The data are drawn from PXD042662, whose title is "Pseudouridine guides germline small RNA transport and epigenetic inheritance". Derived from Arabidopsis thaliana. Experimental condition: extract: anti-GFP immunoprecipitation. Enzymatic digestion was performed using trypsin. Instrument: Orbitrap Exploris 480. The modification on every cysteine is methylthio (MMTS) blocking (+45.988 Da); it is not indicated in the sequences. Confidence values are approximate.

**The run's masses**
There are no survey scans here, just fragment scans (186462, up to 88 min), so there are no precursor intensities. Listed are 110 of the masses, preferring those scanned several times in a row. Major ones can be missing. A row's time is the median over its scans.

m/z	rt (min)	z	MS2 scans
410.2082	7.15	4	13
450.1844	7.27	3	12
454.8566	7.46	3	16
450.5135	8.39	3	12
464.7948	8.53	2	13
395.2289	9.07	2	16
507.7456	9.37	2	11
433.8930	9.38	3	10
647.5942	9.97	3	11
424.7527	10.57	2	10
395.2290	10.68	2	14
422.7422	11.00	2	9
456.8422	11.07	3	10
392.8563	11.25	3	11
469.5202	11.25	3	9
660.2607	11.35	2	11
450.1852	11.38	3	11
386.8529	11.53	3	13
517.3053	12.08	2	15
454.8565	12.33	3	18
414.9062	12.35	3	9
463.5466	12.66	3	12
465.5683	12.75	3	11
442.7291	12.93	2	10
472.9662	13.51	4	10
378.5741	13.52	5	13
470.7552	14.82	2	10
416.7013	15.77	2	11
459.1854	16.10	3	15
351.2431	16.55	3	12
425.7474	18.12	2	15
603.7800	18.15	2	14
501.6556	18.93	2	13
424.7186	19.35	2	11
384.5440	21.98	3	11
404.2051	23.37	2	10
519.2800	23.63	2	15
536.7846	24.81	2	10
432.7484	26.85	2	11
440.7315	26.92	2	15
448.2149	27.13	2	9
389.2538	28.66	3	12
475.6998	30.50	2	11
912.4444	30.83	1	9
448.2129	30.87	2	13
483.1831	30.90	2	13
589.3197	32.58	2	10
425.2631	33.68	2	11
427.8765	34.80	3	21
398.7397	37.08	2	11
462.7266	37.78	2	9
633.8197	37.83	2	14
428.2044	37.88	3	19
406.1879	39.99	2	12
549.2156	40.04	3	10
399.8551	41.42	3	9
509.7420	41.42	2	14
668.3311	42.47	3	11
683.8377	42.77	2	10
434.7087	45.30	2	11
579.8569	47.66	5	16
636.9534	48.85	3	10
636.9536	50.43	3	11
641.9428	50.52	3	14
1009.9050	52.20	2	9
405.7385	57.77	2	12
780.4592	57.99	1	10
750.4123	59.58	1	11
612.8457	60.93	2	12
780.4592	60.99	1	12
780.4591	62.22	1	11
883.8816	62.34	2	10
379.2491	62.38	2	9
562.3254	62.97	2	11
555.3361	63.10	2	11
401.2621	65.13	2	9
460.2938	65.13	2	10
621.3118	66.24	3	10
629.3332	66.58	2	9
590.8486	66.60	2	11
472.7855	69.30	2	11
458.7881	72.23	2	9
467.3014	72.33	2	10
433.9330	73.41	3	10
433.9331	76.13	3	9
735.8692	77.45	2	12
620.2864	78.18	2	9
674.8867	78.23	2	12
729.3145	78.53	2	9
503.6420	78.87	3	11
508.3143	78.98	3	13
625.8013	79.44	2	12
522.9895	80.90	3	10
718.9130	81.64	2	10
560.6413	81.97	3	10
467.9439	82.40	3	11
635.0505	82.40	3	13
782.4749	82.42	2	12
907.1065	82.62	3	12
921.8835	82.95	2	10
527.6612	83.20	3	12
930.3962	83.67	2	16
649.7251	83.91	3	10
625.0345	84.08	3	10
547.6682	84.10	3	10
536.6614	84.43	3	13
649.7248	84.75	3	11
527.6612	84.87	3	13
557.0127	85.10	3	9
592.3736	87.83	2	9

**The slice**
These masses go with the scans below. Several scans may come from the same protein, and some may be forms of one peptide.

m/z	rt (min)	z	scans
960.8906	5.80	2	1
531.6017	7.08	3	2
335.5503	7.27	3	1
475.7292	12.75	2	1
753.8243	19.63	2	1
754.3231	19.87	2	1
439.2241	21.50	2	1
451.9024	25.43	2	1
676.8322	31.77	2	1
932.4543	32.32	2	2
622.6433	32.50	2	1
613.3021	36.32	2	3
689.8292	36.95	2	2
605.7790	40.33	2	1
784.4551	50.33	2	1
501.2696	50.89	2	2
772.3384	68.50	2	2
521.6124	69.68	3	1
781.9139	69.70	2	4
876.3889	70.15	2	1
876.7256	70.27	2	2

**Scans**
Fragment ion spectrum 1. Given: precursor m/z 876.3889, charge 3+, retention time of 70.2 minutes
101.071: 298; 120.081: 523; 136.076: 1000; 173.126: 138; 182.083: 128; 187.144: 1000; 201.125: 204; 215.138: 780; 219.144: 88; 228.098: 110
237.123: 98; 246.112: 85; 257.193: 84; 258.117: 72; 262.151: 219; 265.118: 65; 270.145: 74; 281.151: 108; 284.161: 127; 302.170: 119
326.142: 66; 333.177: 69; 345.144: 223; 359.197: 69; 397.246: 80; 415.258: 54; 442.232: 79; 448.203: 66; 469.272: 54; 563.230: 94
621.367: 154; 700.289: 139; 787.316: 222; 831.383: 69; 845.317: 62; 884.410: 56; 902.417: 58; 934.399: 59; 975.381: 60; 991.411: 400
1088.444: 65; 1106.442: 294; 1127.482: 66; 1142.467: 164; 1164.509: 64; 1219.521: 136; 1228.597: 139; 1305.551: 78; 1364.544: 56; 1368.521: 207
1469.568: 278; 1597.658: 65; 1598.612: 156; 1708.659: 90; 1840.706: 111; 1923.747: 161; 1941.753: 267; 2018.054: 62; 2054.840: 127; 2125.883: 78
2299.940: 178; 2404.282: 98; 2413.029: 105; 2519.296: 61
Peptide candidates:
1. TLISSAITNQETCLDGFSHDDADK, 99%
Protein: Pectinesterase/pectinesterase inhibitor 3 (PME3, O49006)
Peak annotations: 333.177 y3; 448.203 y4; 563.230 y5; 700.289 y6; 787.316 y7; 934.399 y8; 991.411 y9; 1106.442 y10; 1219.521 y11; 1368.521 y12; 1469.568 y13; 1598.612 y14; 1840.706 y16; 1941.753 y17; 2054.840 y18; 2125.883 y19; 2299.940 y21; 2413.029 y22; 215.138 b2; 415.258 b4; 1708.659 y15-H2O; 1923.747 y17-H2O; 397.246 b4-H2O; 187.144 a2; 201.125 internal-IS; 101.071 imm Q; 120.081 imm F

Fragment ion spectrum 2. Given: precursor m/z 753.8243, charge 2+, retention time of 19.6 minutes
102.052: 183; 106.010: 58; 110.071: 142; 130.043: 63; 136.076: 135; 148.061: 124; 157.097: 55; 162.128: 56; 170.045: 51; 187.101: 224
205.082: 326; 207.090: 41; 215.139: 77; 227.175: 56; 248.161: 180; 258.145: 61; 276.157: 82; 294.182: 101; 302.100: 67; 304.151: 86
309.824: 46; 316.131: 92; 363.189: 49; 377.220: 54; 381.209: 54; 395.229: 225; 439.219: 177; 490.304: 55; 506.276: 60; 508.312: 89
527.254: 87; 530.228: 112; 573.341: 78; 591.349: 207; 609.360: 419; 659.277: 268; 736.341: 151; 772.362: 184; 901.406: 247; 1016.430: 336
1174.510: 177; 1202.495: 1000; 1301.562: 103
Peptide candidates:
1. RSGNDELEDGEVGE via the M+1 peak, 99%
Protein: Pre-mRNA-processing protein 40A (PRP40A, B6EUA9)
Peak annotations: 148.061 y1; 205.082 y2; 304.151 y3; 530.228 b5; 659.277 b6; 772.362 b7; 901.406 b8; 1016.430 b9; 1202.495 b11; 1301.562 b12; 157.097 internal-VG; 302.100 internal-EDG

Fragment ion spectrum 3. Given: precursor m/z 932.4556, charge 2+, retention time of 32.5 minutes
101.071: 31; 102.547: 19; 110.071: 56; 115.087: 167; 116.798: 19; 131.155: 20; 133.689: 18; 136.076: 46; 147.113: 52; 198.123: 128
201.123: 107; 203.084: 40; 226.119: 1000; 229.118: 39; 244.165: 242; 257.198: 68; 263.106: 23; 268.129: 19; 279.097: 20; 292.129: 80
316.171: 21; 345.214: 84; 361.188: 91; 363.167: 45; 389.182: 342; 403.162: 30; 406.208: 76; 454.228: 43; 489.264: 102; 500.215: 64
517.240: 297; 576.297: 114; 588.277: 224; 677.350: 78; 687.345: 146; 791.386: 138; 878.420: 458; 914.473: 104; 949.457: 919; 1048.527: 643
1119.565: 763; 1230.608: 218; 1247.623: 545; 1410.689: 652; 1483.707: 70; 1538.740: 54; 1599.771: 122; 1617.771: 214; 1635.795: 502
Peptide candidates:
1. DLPQYQAVASNTSGSTPK, 99%
Protein: Pre-mRNA-processing protein 40A (PRP40A, B6EUA9)
Peak annotations: 147.113 y1; 244.165 y2; 345.214 y3; 489.264 y5; 576.297 y6; 677.350 y7; 791.386 y8; 878.420 y9; 949.457 y10; 1048.527 y11; 1119.565 y12; 1247.623 y13; 1410.689 y14; 1538.740 y15; 1635.795 y16; 229.118 b2; 454.228 b4; 1230.608 y13-NH3; 1617.771 y16-H2O; 201.123 a2; 198.123 internal-PQ-CO; 226.119 internal-PQ; 292.129 internal-QY; 363.167 internal-YQA; 389.182 internal-PQY; 517.240 internal-PQYQ; 588.277 internal-PQYQA; 687.345 internal-PQYQAV; 101.071 imm Q; 136.076 imm Y

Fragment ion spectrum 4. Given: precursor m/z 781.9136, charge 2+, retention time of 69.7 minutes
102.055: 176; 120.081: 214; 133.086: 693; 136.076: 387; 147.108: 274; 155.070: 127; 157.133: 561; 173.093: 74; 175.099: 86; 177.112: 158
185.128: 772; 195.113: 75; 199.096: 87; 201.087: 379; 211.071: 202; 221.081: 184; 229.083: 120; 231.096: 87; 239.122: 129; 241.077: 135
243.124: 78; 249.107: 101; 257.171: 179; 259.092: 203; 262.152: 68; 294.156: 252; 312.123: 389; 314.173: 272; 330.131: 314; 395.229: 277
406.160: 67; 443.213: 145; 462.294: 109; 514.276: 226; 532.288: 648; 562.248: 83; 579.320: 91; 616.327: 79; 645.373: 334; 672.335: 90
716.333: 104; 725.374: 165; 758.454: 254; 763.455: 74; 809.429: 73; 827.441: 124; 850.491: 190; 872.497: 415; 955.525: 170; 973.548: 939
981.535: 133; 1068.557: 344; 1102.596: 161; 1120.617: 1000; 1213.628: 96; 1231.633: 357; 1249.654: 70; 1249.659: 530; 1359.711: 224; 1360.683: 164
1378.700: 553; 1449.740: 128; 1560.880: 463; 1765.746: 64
Peptide candidates:
1. LAEEFTNLLHTFK, 99%
Protein: Pre-mRNA-processing protein 40A (PRP40A, B6EUA9)
Peak annotations: 395.229 y3; 532.288 y4; 645.373 y5; 758.454 y6; 872.497 y7; 973.548 y8; 1120.617 y9; 1249.659 y10; 1378.700 y11; 1449.740 y12; 725.374 y12^2; 185.128 b2; 314.173 b3; 443.213 b4; 514.276 y4-H2O; 1102.596 y9-H2O; 616.327 y10-H2O^2; 1360.683 y11-H2O; 157.133 a2; 173.093 internal-AE-CO; 201.087 internal-AE; 231.096 internal-EE-CO; 259.092 internal-EE; 330.131 internal-AEE; 406.160 internal-EEF; 102.055 imm E; 120.081 imm F

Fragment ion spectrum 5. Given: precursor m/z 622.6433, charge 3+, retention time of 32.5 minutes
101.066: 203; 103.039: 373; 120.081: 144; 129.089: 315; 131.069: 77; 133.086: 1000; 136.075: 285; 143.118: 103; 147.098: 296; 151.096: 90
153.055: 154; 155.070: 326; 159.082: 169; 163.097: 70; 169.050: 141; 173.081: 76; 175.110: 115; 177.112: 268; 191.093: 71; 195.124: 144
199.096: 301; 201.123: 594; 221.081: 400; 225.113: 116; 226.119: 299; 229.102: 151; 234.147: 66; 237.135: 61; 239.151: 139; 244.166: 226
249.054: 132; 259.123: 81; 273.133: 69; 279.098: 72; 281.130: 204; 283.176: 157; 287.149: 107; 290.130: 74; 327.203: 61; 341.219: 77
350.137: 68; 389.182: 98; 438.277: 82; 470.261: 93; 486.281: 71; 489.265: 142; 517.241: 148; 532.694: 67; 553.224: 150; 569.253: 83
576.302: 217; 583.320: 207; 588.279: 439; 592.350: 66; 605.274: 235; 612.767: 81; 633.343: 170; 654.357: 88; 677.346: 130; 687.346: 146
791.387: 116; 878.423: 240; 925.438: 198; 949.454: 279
Peptide candidates:
1. DLPQYQAVASNTSGSTPK via the M+2 peak, 90%
Protein: Pre-mRNA-processing protein 40A (PRP40A, B6EUA9)
Peak annotations: 244.166 y2; 489.265 y5; 576.302 y6; 677.346 y7; 791.387 y8; 878.423 y9; 949.454 y10; 327.203 y3-H2O; 201.123 a2; 389.182 internal-PQY; 517.241 internal-PQYQ; 588.279 internal-PQYQA; 687.346 internal-PQYQAV; 136.075 imm Y

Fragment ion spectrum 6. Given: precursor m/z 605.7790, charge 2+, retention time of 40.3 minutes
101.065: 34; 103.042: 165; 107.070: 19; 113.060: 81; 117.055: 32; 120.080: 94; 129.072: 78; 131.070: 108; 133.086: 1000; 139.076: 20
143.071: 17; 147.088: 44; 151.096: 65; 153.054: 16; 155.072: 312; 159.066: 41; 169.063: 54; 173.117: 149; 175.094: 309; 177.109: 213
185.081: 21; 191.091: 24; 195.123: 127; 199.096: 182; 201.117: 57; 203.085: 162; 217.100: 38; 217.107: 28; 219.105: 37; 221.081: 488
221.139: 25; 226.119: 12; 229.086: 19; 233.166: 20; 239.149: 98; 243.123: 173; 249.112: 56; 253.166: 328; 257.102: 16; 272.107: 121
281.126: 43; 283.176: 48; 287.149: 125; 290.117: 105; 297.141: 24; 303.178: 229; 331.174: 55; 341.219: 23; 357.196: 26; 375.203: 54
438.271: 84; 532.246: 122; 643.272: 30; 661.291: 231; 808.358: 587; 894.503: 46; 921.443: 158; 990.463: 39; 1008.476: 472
Peptide candidates:
1. AMSLFENDQR, 99%
Protein: Pre-mRNA-processing protein 40A (PRP40A, B6EUA9)
Peak annotations: 303.178 y2; 532.246 y4; 661.291 y5; 808.358 y6; 921.443 y7; 1008.476 y8; 203.085 b2; 290.117 b3; 990.463 y8-H2O; 272.107 b3-H2O; 120.080 imm F

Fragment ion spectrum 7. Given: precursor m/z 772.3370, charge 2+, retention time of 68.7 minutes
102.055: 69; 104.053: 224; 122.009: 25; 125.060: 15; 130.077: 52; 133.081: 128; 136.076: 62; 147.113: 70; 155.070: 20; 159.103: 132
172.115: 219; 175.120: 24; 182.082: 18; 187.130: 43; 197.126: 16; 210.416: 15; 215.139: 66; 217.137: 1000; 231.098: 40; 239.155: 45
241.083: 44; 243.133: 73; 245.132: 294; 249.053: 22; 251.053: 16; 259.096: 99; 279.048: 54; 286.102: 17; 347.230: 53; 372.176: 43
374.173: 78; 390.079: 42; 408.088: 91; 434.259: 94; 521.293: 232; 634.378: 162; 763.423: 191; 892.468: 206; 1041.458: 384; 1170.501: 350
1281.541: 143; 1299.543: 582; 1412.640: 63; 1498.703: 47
Peptide candidates:
1. MLEECEELSSSLK, 99%
Protein: Pre-mRNA-processing protein 40A (PRP40A, B6EUA9)
Peak annotations: 147.113 y1; 347.230 y3; 434.259 y4; 521.293 y5; 634.378 y6; 763.423 y7; 892.468 y8; 1041.458 y9; 1170.501 y10; 1299.543 y11; 1412.640 y12; 245.132 b2; 374.173 b3; 1281.541 y11-H2O; 217.137 a2; 215.139 internal-LE-CO; 243.133 internal-LE; 251.053 internal-EC-CO; 279.048 internal-EC; 372.176 internal-LEE; 390.079 internal-EEC-H2O; 408.088 internal-EEC; 102.055 imm E; 104.053 imm M

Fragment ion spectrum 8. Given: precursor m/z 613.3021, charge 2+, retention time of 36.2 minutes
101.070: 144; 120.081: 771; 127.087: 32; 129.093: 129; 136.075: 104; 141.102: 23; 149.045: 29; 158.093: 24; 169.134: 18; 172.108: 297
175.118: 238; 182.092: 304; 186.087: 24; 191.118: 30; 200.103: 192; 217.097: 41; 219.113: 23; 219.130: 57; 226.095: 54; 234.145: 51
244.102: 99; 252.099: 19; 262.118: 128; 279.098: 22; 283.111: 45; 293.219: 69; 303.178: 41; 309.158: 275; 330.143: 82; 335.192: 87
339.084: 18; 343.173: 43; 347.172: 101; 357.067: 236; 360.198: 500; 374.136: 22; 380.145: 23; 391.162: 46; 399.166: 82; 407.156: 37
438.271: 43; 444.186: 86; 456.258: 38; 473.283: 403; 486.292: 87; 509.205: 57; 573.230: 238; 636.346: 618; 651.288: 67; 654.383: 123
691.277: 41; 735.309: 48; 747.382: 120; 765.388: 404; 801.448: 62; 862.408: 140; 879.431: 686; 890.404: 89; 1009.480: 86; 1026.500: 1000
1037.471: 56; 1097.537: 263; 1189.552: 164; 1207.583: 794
Peptide candidates:
1. QAFNEYLGQR, 99%
Protein: Pre-mRNA-processing protein 40A (PRP40A, B6EUA9)
Peak annotations: 175.118 y1; 303.178 y2; 360.198 y3; 473.283 y4; 636.346 y5; 765.388 y6; 879.431 y7; 1026.500 y8; 1097.537 y9; 200.103 b2; 347.172 b3; 158.093 y1-NH3; 343.173 y3-NH3; 456.258 y4-NH3; 747.382 y6-H2O; 862.408 y7-NH3; 1009.480 y8-NH3; 182.092 b2-H2O; 330.143 b3-NH3; 444.186 b4-NH3; 573.230 b5-NH3; 735.309 b6-H2O; 101.070 a1; 172.108 a2; 186.087 internal-GQ; 191.118 internal-AF-CO; 219.113 internal-AF; 262.118 internal-FN; 391.162 internal-FNE; 407.156 internal-NEY; 120.081 imm F; 136.075 imm Y

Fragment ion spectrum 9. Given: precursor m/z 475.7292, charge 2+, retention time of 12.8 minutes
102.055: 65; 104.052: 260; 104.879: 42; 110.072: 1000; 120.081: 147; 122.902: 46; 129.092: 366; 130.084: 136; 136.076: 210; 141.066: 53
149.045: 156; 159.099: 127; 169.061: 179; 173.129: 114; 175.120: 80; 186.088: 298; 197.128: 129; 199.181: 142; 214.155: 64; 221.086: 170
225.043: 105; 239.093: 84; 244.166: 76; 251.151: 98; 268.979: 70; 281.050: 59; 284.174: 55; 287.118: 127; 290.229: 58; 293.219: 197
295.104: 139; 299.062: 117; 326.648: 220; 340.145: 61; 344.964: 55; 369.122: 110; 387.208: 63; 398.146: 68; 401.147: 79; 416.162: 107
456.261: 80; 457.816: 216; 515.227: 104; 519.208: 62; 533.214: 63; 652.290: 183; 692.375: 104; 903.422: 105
Peptide candidates:
1. GQIHVEHM, 98%
Protein: Pectinesterase/pectinesterase inhibitor 3 (PME3, O49006)
Peak annotations: 287.118 y2; 416.162 y3; 515.227 y4; 652.290 y5; 326.648 y5^2; 186.088 b2; 398.146 y3-H2O; 169.061 b2-NH3; 102.055 imm E; 104.052 imm M; 110.072 imm H

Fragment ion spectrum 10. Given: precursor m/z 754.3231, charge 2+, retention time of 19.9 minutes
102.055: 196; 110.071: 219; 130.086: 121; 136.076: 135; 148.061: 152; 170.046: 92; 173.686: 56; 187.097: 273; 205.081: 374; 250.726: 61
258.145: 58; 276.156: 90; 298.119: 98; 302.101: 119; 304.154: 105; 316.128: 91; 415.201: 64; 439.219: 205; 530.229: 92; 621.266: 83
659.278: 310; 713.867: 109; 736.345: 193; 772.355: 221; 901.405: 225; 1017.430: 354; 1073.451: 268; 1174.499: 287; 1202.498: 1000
Peptide candidates:
1. RSGNDELEDGEVGE via the M+2 peak, 99%
Protein: Pre-mRNA-processing protein 40A (PRP40A, B6EUA9)
Peak annotations: 148.061 y1; 205.081 y2; 304.154 y3; 415.201 b4; 530.229 b5; 659.278 b6; 772.355 b7; 901.405 b8; 1073.451 b10; 1202.498 b11; 1174.499 a11; 302.101 internal-EDG; 102.055 imm E

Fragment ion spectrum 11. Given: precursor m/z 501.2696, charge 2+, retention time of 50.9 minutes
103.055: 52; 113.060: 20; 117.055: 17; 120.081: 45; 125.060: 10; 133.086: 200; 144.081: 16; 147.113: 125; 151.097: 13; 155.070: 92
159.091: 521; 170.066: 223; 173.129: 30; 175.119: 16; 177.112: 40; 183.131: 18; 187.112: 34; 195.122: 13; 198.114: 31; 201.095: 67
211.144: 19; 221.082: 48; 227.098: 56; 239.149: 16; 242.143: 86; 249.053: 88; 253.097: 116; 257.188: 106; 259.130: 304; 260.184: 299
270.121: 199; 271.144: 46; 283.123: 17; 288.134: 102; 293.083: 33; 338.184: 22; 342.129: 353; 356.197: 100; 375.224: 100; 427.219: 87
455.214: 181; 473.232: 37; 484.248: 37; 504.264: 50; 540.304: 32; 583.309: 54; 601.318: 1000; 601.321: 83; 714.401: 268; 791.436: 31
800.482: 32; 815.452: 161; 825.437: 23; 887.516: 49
Peptide candidates:
1. WTIPEDLK, 99%
Protein: Pre-mRNA-processing protein 40A (PRP40A, B6EUA9)
Peak annotations: 147.113 y1; 375.224 y3; 504.264 y4; 601.318 y5; 714.401 y6; 815.452 y7; 288.134 b2; 583.309 y5-H2O; 270.121 b2-H2O; 211.144 internal-IP; 342.129 internal-PED; 455.214 internal-IPED; 159.091 imm W

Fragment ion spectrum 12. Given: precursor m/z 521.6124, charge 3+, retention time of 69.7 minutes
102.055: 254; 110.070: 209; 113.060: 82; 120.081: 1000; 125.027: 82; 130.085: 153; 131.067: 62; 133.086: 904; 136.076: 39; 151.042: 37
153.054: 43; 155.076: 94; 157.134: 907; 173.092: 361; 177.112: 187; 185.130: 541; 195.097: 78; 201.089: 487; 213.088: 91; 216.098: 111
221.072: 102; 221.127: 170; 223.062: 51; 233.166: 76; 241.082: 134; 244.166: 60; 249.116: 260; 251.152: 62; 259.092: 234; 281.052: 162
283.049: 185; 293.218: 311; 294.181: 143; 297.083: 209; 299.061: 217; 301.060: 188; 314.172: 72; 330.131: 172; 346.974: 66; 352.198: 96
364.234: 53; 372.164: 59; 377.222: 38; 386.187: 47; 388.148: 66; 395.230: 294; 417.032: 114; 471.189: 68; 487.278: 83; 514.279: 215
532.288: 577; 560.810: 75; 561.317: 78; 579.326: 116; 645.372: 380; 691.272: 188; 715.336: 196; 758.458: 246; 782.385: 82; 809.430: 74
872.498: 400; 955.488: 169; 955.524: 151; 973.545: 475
The same neutral mass as scan 4, in a different charge state and at about the same time. Recurring here: scan 4's b2, b3, y3, y4, y5, y6, y7 and y8.
Peptide candidates:
1. LAEEFTNLLHTFK, 99%
Protein: Pre-mRNA-processing protein 40A (PRP40A, B6EUA9)
Peak annotations: 294.181 y2; 395.230 y3; 532.288 y4; 645.372 y5; 758.458 y6; 872.498 y7; 973.545 y8; 487.278 y8^2; 560.810 y9^2; 185.130 b2; 314.172 b3; 130.085 y1-NH3; 377.222 y3-H2O; 514.279 y4-H2O; 157.134 a2; 173.092 internal-AE-CO; 201.089 internal-AE; 216.098 internal-TN; 241.082 internal-EE-H2O; 251.152 internal-LH; 259.092 internal-EE; 330.131 internal-AEE; 352.198 internal-LHT; 364.234 internal-LLH; 102.055 imm E; 110.070 imm H; 120.081 imm F

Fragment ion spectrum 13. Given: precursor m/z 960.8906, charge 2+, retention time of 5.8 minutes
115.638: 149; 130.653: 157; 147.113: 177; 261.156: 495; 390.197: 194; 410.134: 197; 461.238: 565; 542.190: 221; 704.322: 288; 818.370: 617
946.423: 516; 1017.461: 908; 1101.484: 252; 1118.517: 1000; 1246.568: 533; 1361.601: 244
Peptide candidates:
1. GADDSNDGATAQNNEAENK, 99%
Protein: Pre-mRNA-processing protein 40A (PRP40A, B6EUA9)
Peak annotations: 147.113 y1; 261.156 y2; 390.197 y3; 461.238 y4; 704.322 y6; 818.370 y7; 946.423 y8; 1017.461 y9; 1118.517 y10; 1246.568 y12; 1361.601 y13; 1101.484 y10-NH3; 542.190 b6-H2O

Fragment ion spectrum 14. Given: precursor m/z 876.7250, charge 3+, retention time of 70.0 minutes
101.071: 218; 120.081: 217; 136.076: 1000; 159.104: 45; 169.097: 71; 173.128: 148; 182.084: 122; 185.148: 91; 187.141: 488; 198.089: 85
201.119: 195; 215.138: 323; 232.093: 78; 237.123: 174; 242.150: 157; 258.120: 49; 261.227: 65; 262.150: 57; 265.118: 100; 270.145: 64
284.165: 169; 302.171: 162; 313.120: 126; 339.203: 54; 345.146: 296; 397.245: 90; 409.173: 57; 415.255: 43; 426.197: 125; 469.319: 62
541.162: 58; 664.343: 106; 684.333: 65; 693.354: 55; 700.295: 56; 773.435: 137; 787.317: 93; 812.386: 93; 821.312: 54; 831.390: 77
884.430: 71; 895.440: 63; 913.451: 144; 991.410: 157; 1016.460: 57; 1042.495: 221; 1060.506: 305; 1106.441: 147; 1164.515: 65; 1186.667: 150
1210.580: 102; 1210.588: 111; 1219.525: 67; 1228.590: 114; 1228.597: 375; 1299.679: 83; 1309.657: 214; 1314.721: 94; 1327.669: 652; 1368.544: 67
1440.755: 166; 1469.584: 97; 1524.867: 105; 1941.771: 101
Peptide candidates:
1. TLISSAITNQETCLDGFSHDDADK via the M+1 peak, 85%
Protein: Pectinesterase/pectinesterase inhibitor 3 (PME3, O49006)
Peak annotations: 700.295 y6; 787.317 y7; 991.410 y9; 1106.441 y10; 1219.525 y11; 1368.544 y12; 1469.584 y13; 1941.771 y17; 215.138 b2; 415.255 b4; 397.245 b4-H2O; 187.141 a2; 101.071 imm Q; 120.081 imm F

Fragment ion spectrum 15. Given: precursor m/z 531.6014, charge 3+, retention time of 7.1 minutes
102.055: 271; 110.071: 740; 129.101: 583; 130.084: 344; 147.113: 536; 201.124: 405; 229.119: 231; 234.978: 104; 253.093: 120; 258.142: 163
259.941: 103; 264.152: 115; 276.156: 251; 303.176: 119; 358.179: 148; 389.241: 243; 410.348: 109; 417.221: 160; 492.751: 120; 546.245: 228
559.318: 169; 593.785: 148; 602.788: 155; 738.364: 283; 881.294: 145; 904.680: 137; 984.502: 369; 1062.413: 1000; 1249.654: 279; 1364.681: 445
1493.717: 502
Peptide candidates:
1. VEDHKHEESILEK, 99%
Protein: Reticulon-like protein B4 (RTNLB4, Q9FFS0)
Peak annotations: 147.113 y1; 276.156 y2; 389.241 y3; 984.502 y8; 492.751 y8^2; 1249.654 y10; 417.221 y10^3; 1364.681 y11; 1493.717 y12; 229.119 b2; 546.245 b9^2; 602.788 b10^2; 129.101 y1-H2O; 130.084 y1-NH3; 258.142 y2-H2O; 738.364 y12-H2O^2; 593.785 b10-H2O^2; 201.124 a2; 253.093 internal-DH; 102.055 imm E; 110.071 imm H

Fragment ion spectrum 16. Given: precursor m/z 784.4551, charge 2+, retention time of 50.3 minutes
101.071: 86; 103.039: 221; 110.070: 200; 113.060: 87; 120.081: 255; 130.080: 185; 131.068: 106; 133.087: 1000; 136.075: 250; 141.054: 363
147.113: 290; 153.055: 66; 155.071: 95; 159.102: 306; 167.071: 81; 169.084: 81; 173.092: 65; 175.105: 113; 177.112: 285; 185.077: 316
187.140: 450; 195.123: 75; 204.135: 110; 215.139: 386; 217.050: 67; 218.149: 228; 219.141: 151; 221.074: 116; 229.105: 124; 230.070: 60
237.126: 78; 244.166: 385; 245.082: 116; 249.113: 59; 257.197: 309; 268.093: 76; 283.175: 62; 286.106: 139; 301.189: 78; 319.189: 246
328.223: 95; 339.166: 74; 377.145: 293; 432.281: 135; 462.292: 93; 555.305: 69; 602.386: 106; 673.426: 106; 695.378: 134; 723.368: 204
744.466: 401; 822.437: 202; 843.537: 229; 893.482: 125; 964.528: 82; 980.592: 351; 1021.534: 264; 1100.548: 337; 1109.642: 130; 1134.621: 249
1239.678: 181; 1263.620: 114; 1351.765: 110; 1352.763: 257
Peptide candidates:
1. TLLEEHVAAGILTAK via the M+2 peak, 99%
Protein: Pre-mRNA-processing protein 40A (PRP40A, B6EUA9)
Peak annotations: 147.113 y1; 218.149 y2; 432.281 y4; 602.386 y6; 673.426 y7; 744.466 y8; 843.537 y9; 980.592 y10; 1109.642 y11; 1351.765 y13; 215.139 b2; 328.223 b3; 723.368 b6; 822.437 b7; 893.482 b8; 964.528 b9; 1021.534 b10; 1134.621 b11; 301.189 y3-H2O; 695.378 a6; 110.070 imm H; 1352.763 y13 isotope

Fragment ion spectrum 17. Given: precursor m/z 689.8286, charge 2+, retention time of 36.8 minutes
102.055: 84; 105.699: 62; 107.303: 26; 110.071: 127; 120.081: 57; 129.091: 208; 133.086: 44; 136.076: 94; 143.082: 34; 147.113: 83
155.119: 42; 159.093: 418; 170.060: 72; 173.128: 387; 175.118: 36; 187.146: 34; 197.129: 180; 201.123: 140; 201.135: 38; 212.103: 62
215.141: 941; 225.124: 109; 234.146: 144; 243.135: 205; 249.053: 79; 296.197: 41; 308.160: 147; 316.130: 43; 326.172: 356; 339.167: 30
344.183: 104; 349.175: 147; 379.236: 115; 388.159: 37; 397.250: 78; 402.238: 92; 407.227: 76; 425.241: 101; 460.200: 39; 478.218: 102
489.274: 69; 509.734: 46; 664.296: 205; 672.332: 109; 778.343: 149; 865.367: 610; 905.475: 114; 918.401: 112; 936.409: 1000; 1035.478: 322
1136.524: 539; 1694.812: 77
Peptide candidates:
1. EITVASNWEDSK, 99%
Protein: Pre-mRNA-processing protein 40A (PRP40A, B6EUA9)
Peak annotations: 147.113 y1; 234.146 y2; 349.175 y3; 478.218 y4; 664.296 y5; 778.343 y6; 865.367 y7; 936.409 y8; 1035.478 y9; 1136.524 y10; 243.135 b2; 344.183 b3; 918.401 y8-H2O; 509.734 y9-NH3^2; 225.124 b2-H2O; 326.172 b3-H2O; 425.241 b4-H2O; 102.055 a1; 215.141 a2; 173.128 internal-TV-CO; 201.123 internal-TV; 316.130 internal-WE; 159.093 imm W

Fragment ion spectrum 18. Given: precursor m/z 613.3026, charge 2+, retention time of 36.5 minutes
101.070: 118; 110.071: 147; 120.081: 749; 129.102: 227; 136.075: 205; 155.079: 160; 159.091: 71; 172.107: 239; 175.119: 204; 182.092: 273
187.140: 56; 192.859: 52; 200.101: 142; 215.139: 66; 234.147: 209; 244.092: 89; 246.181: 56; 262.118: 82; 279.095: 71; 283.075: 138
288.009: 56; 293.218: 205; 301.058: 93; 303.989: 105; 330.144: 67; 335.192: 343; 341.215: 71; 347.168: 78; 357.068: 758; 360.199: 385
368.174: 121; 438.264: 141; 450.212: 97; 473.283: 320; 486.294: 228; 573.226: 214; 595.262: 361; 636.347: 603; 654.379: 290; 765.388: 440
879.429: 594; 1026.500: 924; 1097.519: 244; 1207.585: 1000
The same precursor as scan 8 and at about the same time. Shared peaks include that scan's b3, y1, y3, y4, y5, y6, y7 and y8.
Peptide candidates:
1. QAFNEYLGQR, 99%
Protein: Pre-mRNA-processing protein 40A (PRP40A, B6EUA9)
Peak annotations: 175.119 y1; 360.199 y3; 473.283 y4; 636.347 y5; 765.388 y6; 879.429 y7; 1026.500 y8; 200.101 b2; 347.168 b3; 182.092 b2-H2O; 330.144 b3-NH3; 573.226 b5-NH3; 101.070 a1; 172.107 a2; 244.092 internal-NE; 262.118 internal-FN; 120.081 imm F; 136.075 imm Y

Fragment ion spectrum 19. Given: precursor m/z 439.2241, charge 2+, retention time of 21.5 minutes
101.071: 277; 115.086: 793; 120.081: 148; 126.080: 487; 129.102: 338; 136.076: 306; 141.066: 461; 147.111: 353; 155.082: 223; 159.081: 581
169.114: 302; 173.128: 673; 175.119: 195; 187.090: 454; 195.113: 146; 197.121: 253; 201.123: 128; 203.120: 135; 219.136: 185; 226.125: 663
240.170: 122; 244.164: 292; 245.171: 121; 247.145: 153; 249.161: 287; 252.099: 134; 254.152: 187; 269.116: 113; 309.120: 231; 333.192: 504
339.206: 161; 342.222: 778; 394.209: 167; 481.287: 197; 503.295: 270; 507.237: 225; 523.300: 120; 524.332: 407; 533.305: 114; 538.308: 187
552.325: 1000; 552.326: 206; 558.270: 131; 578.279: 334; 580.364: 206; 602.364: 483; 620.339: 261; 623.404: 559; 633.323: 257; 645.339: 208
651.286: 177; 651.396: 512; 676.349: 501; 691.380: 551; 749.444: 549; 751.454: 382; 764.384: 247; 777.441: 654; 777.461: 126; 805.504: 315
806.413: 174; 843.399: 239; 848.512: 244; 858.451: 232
Peptide candidates:
1. ADASTVWK, 90%
Protein: Pre-mRNA-processing protein 40A (PRP40A, B6EUA9)
Peak annotations: 147.111 y1; 333.192 y2; 533.305 y4; 620.339 y5; 691.380 y6; 806.413 y7; 129.102 y1-H2O

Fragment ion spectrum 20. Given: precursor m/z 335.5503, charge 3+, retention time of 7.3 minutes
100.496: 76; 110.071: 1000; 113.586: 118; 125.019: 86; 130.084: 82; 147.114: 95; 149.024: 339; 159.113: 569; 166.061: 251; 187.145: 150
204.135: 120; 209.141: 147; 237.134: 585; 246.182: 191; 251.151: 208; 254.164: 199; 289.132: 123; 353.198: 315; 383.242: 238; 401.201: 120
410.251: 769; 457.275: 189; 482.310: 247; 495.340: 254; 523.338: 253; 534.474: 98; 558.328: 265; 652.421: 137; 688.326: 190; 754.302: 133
Peptide candidates:
1. RPVGIVHVK, 99%
Protein: Synaptotagmin-1 (SYT1, Q9SKR2)
Peak annotations: 147.114 y1; 246.182 y2; 383.242 y3; 482.310 y4; 652.421 y6; 254.164 b2; 410.251 b4; 523.338 b5; 130.084 y1-NH3; 237.134 b2-NH3; 495.340 a5; 110.071 imm H

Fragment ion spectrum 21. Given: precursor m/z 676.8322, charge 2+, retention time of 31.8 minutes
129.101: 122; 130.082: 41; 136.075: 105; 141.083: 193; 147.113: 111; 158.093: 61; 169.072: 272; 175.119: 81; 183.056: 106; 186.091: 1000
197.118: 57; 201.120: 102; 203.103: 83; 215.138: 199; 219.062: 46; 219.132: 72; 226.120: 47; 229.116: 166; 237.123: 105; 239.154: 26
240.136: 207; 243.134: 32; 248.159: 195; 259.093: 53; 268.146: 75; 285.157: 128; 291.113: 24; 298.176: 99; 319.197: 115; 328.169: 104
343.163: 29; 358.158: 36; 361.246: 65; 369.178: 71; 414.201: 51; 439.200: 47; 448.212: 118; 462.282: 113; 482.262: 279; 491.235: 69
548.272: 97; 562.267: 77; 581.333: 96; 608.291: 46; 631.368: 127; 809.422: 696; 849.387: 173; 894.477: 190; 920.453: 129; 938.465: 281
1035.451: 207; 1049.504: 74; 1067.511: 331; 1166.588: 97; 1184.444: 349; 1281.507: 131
Peptide candidates:
1. ANVEEPMVYATK via the M+1 peak, 99%
Protein: Pre-mRNA-processing protein 40A (PRP40A, B6EUA9)
Peak annotations: 147.113 y1; 248.159 y2; 319.197 y3; 482.262 y4; 581.333 y5; 809.422 y7; 938.465 y8; 1067.511 y9; 1166.588 y10; 186.091 b2; 285.157 b3; 414.201 b4; 129.101 y1-H2O; 920.453 y8-H2O; 1049.504 y9-H2O; 158.093 a2; 259.093 internal-EE; 328.169 internal-PMV; 343.163 internal-NVE; 491.235 internal-PMVY; 562.267 internal-PMVYA; 136.075 imm Y

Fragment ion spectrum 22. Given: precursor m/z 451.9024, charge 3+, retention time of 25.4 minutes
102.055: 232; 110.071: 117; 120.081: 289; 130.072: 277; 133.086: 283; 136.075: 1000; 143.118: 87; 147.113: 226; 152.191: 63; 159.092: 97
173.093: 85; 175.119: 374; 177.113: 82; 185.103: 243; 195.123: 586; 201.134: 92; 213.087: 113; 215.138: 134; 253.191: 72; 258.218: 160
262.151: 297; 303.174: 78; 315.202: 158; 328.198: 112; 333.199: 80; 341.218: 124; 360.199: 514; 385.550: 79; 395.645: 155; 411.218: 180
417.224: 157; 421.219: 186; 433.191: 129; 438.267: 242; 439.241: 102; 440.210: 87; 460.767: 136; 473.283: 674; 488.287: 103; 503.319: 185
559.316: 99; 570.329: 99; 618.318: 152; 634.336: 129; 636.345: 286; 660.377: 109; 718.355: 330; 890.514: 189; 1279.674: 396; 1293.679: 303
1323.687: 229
Relative to scan 18, the neutral mass is about 128.09 Da heavier. Recurring here: that scan's y1, y3, y4 and y5. Moved by the same mass: that scan's b2 to 328.198 (b3 here).
Peptide candidates:
1. KQAFNEYLGQR, 99%
Protein: Pre-mRNA-processing protein 40A (PRP40A, B6EUA9)
Peak annotations: 175.119 y1; 303.174 y2; 360.199 y3; 473.283 y4; 636.345 y5; 328.198 b3; 718.355 b6; 120.081 b2-H2O^2; 102.055 imm E; 136.075 imm Y

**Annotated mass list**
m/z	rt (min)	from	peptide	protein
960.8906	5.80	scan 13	GADDSNDGATAQNNEAENK	PRP40A
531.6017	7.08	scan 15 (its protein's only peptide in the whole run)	VEDHKHEESILEK	RTNLB4 (rests on one peptide)
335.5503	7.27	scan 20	RPVGIVHVK	SYT1
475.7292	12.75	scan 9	GQIHVEHM	PME3
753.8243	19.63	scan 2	RSGNDELEDGEVGE via the M+1 peak	PRP40A
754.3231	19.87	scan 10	RSGNDELEDGEVGE via the M+2 peak	PRP40A
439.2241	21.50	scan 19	ADASTVWK	PRP40A
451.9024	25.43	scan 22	KQAFNEYLGQR	PRP40A
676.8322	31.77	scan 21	ANVEEPMVYATK via the M+1 peak	PRP40A
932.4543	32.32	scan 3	DLPQYQAVASNTSGSTPK	PRP40A
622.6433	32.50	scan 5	DLPQYQAVASNTSGSTPK via the M+2 peak	PRP40A
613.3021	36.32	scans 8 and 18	QAFNEYLGQR	PRP40A
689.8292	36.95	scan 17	EITVASNWEDSK	PRP40A
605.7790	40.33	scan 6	AMSLFENDQR	PRP40A
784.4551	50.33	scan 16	TLLEEHVAAGILTAK via the M+2 peak	PRP40A
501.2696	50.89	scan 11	WTIPEDLK	PRP40A
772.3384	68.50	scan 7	MLEECEELSSSLK	PRP40A
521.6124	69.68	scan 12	LAEEFTNLLHTFK	PRP40A
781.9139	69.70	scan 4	LAEEFTNLLHTFK	PRP40A
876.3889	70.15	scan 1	TLISSAITNQETCLDGFSHDDADK	PME3
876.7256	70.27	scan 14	TLISSAITNQETCLDGFSHDDADK via the M+1 peak	PME3

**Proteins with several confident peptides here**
- Scans 1, 9 and 14: 2 peptides of Pectinesterase/pectinesterase inhibitor 3 (PME3, O49006). These scans cover residues 166-189 and 198-205 of its 592 residues.
- Scans 2, 3, 4, 5, 6, 7, 8, 10, 11, 12, 13, 16, 17, 18, 19, 21 and 22: 13 peptides of Pre-mRNA-processing protein 40A (PRP40A, B6EUA9). These scans cover residues 225-232, 253-260, 358-376, 393-404, 449-459, 481-493, 497-506, 622-636, 648-665, 749-773 and 945-958 of its 958 residues.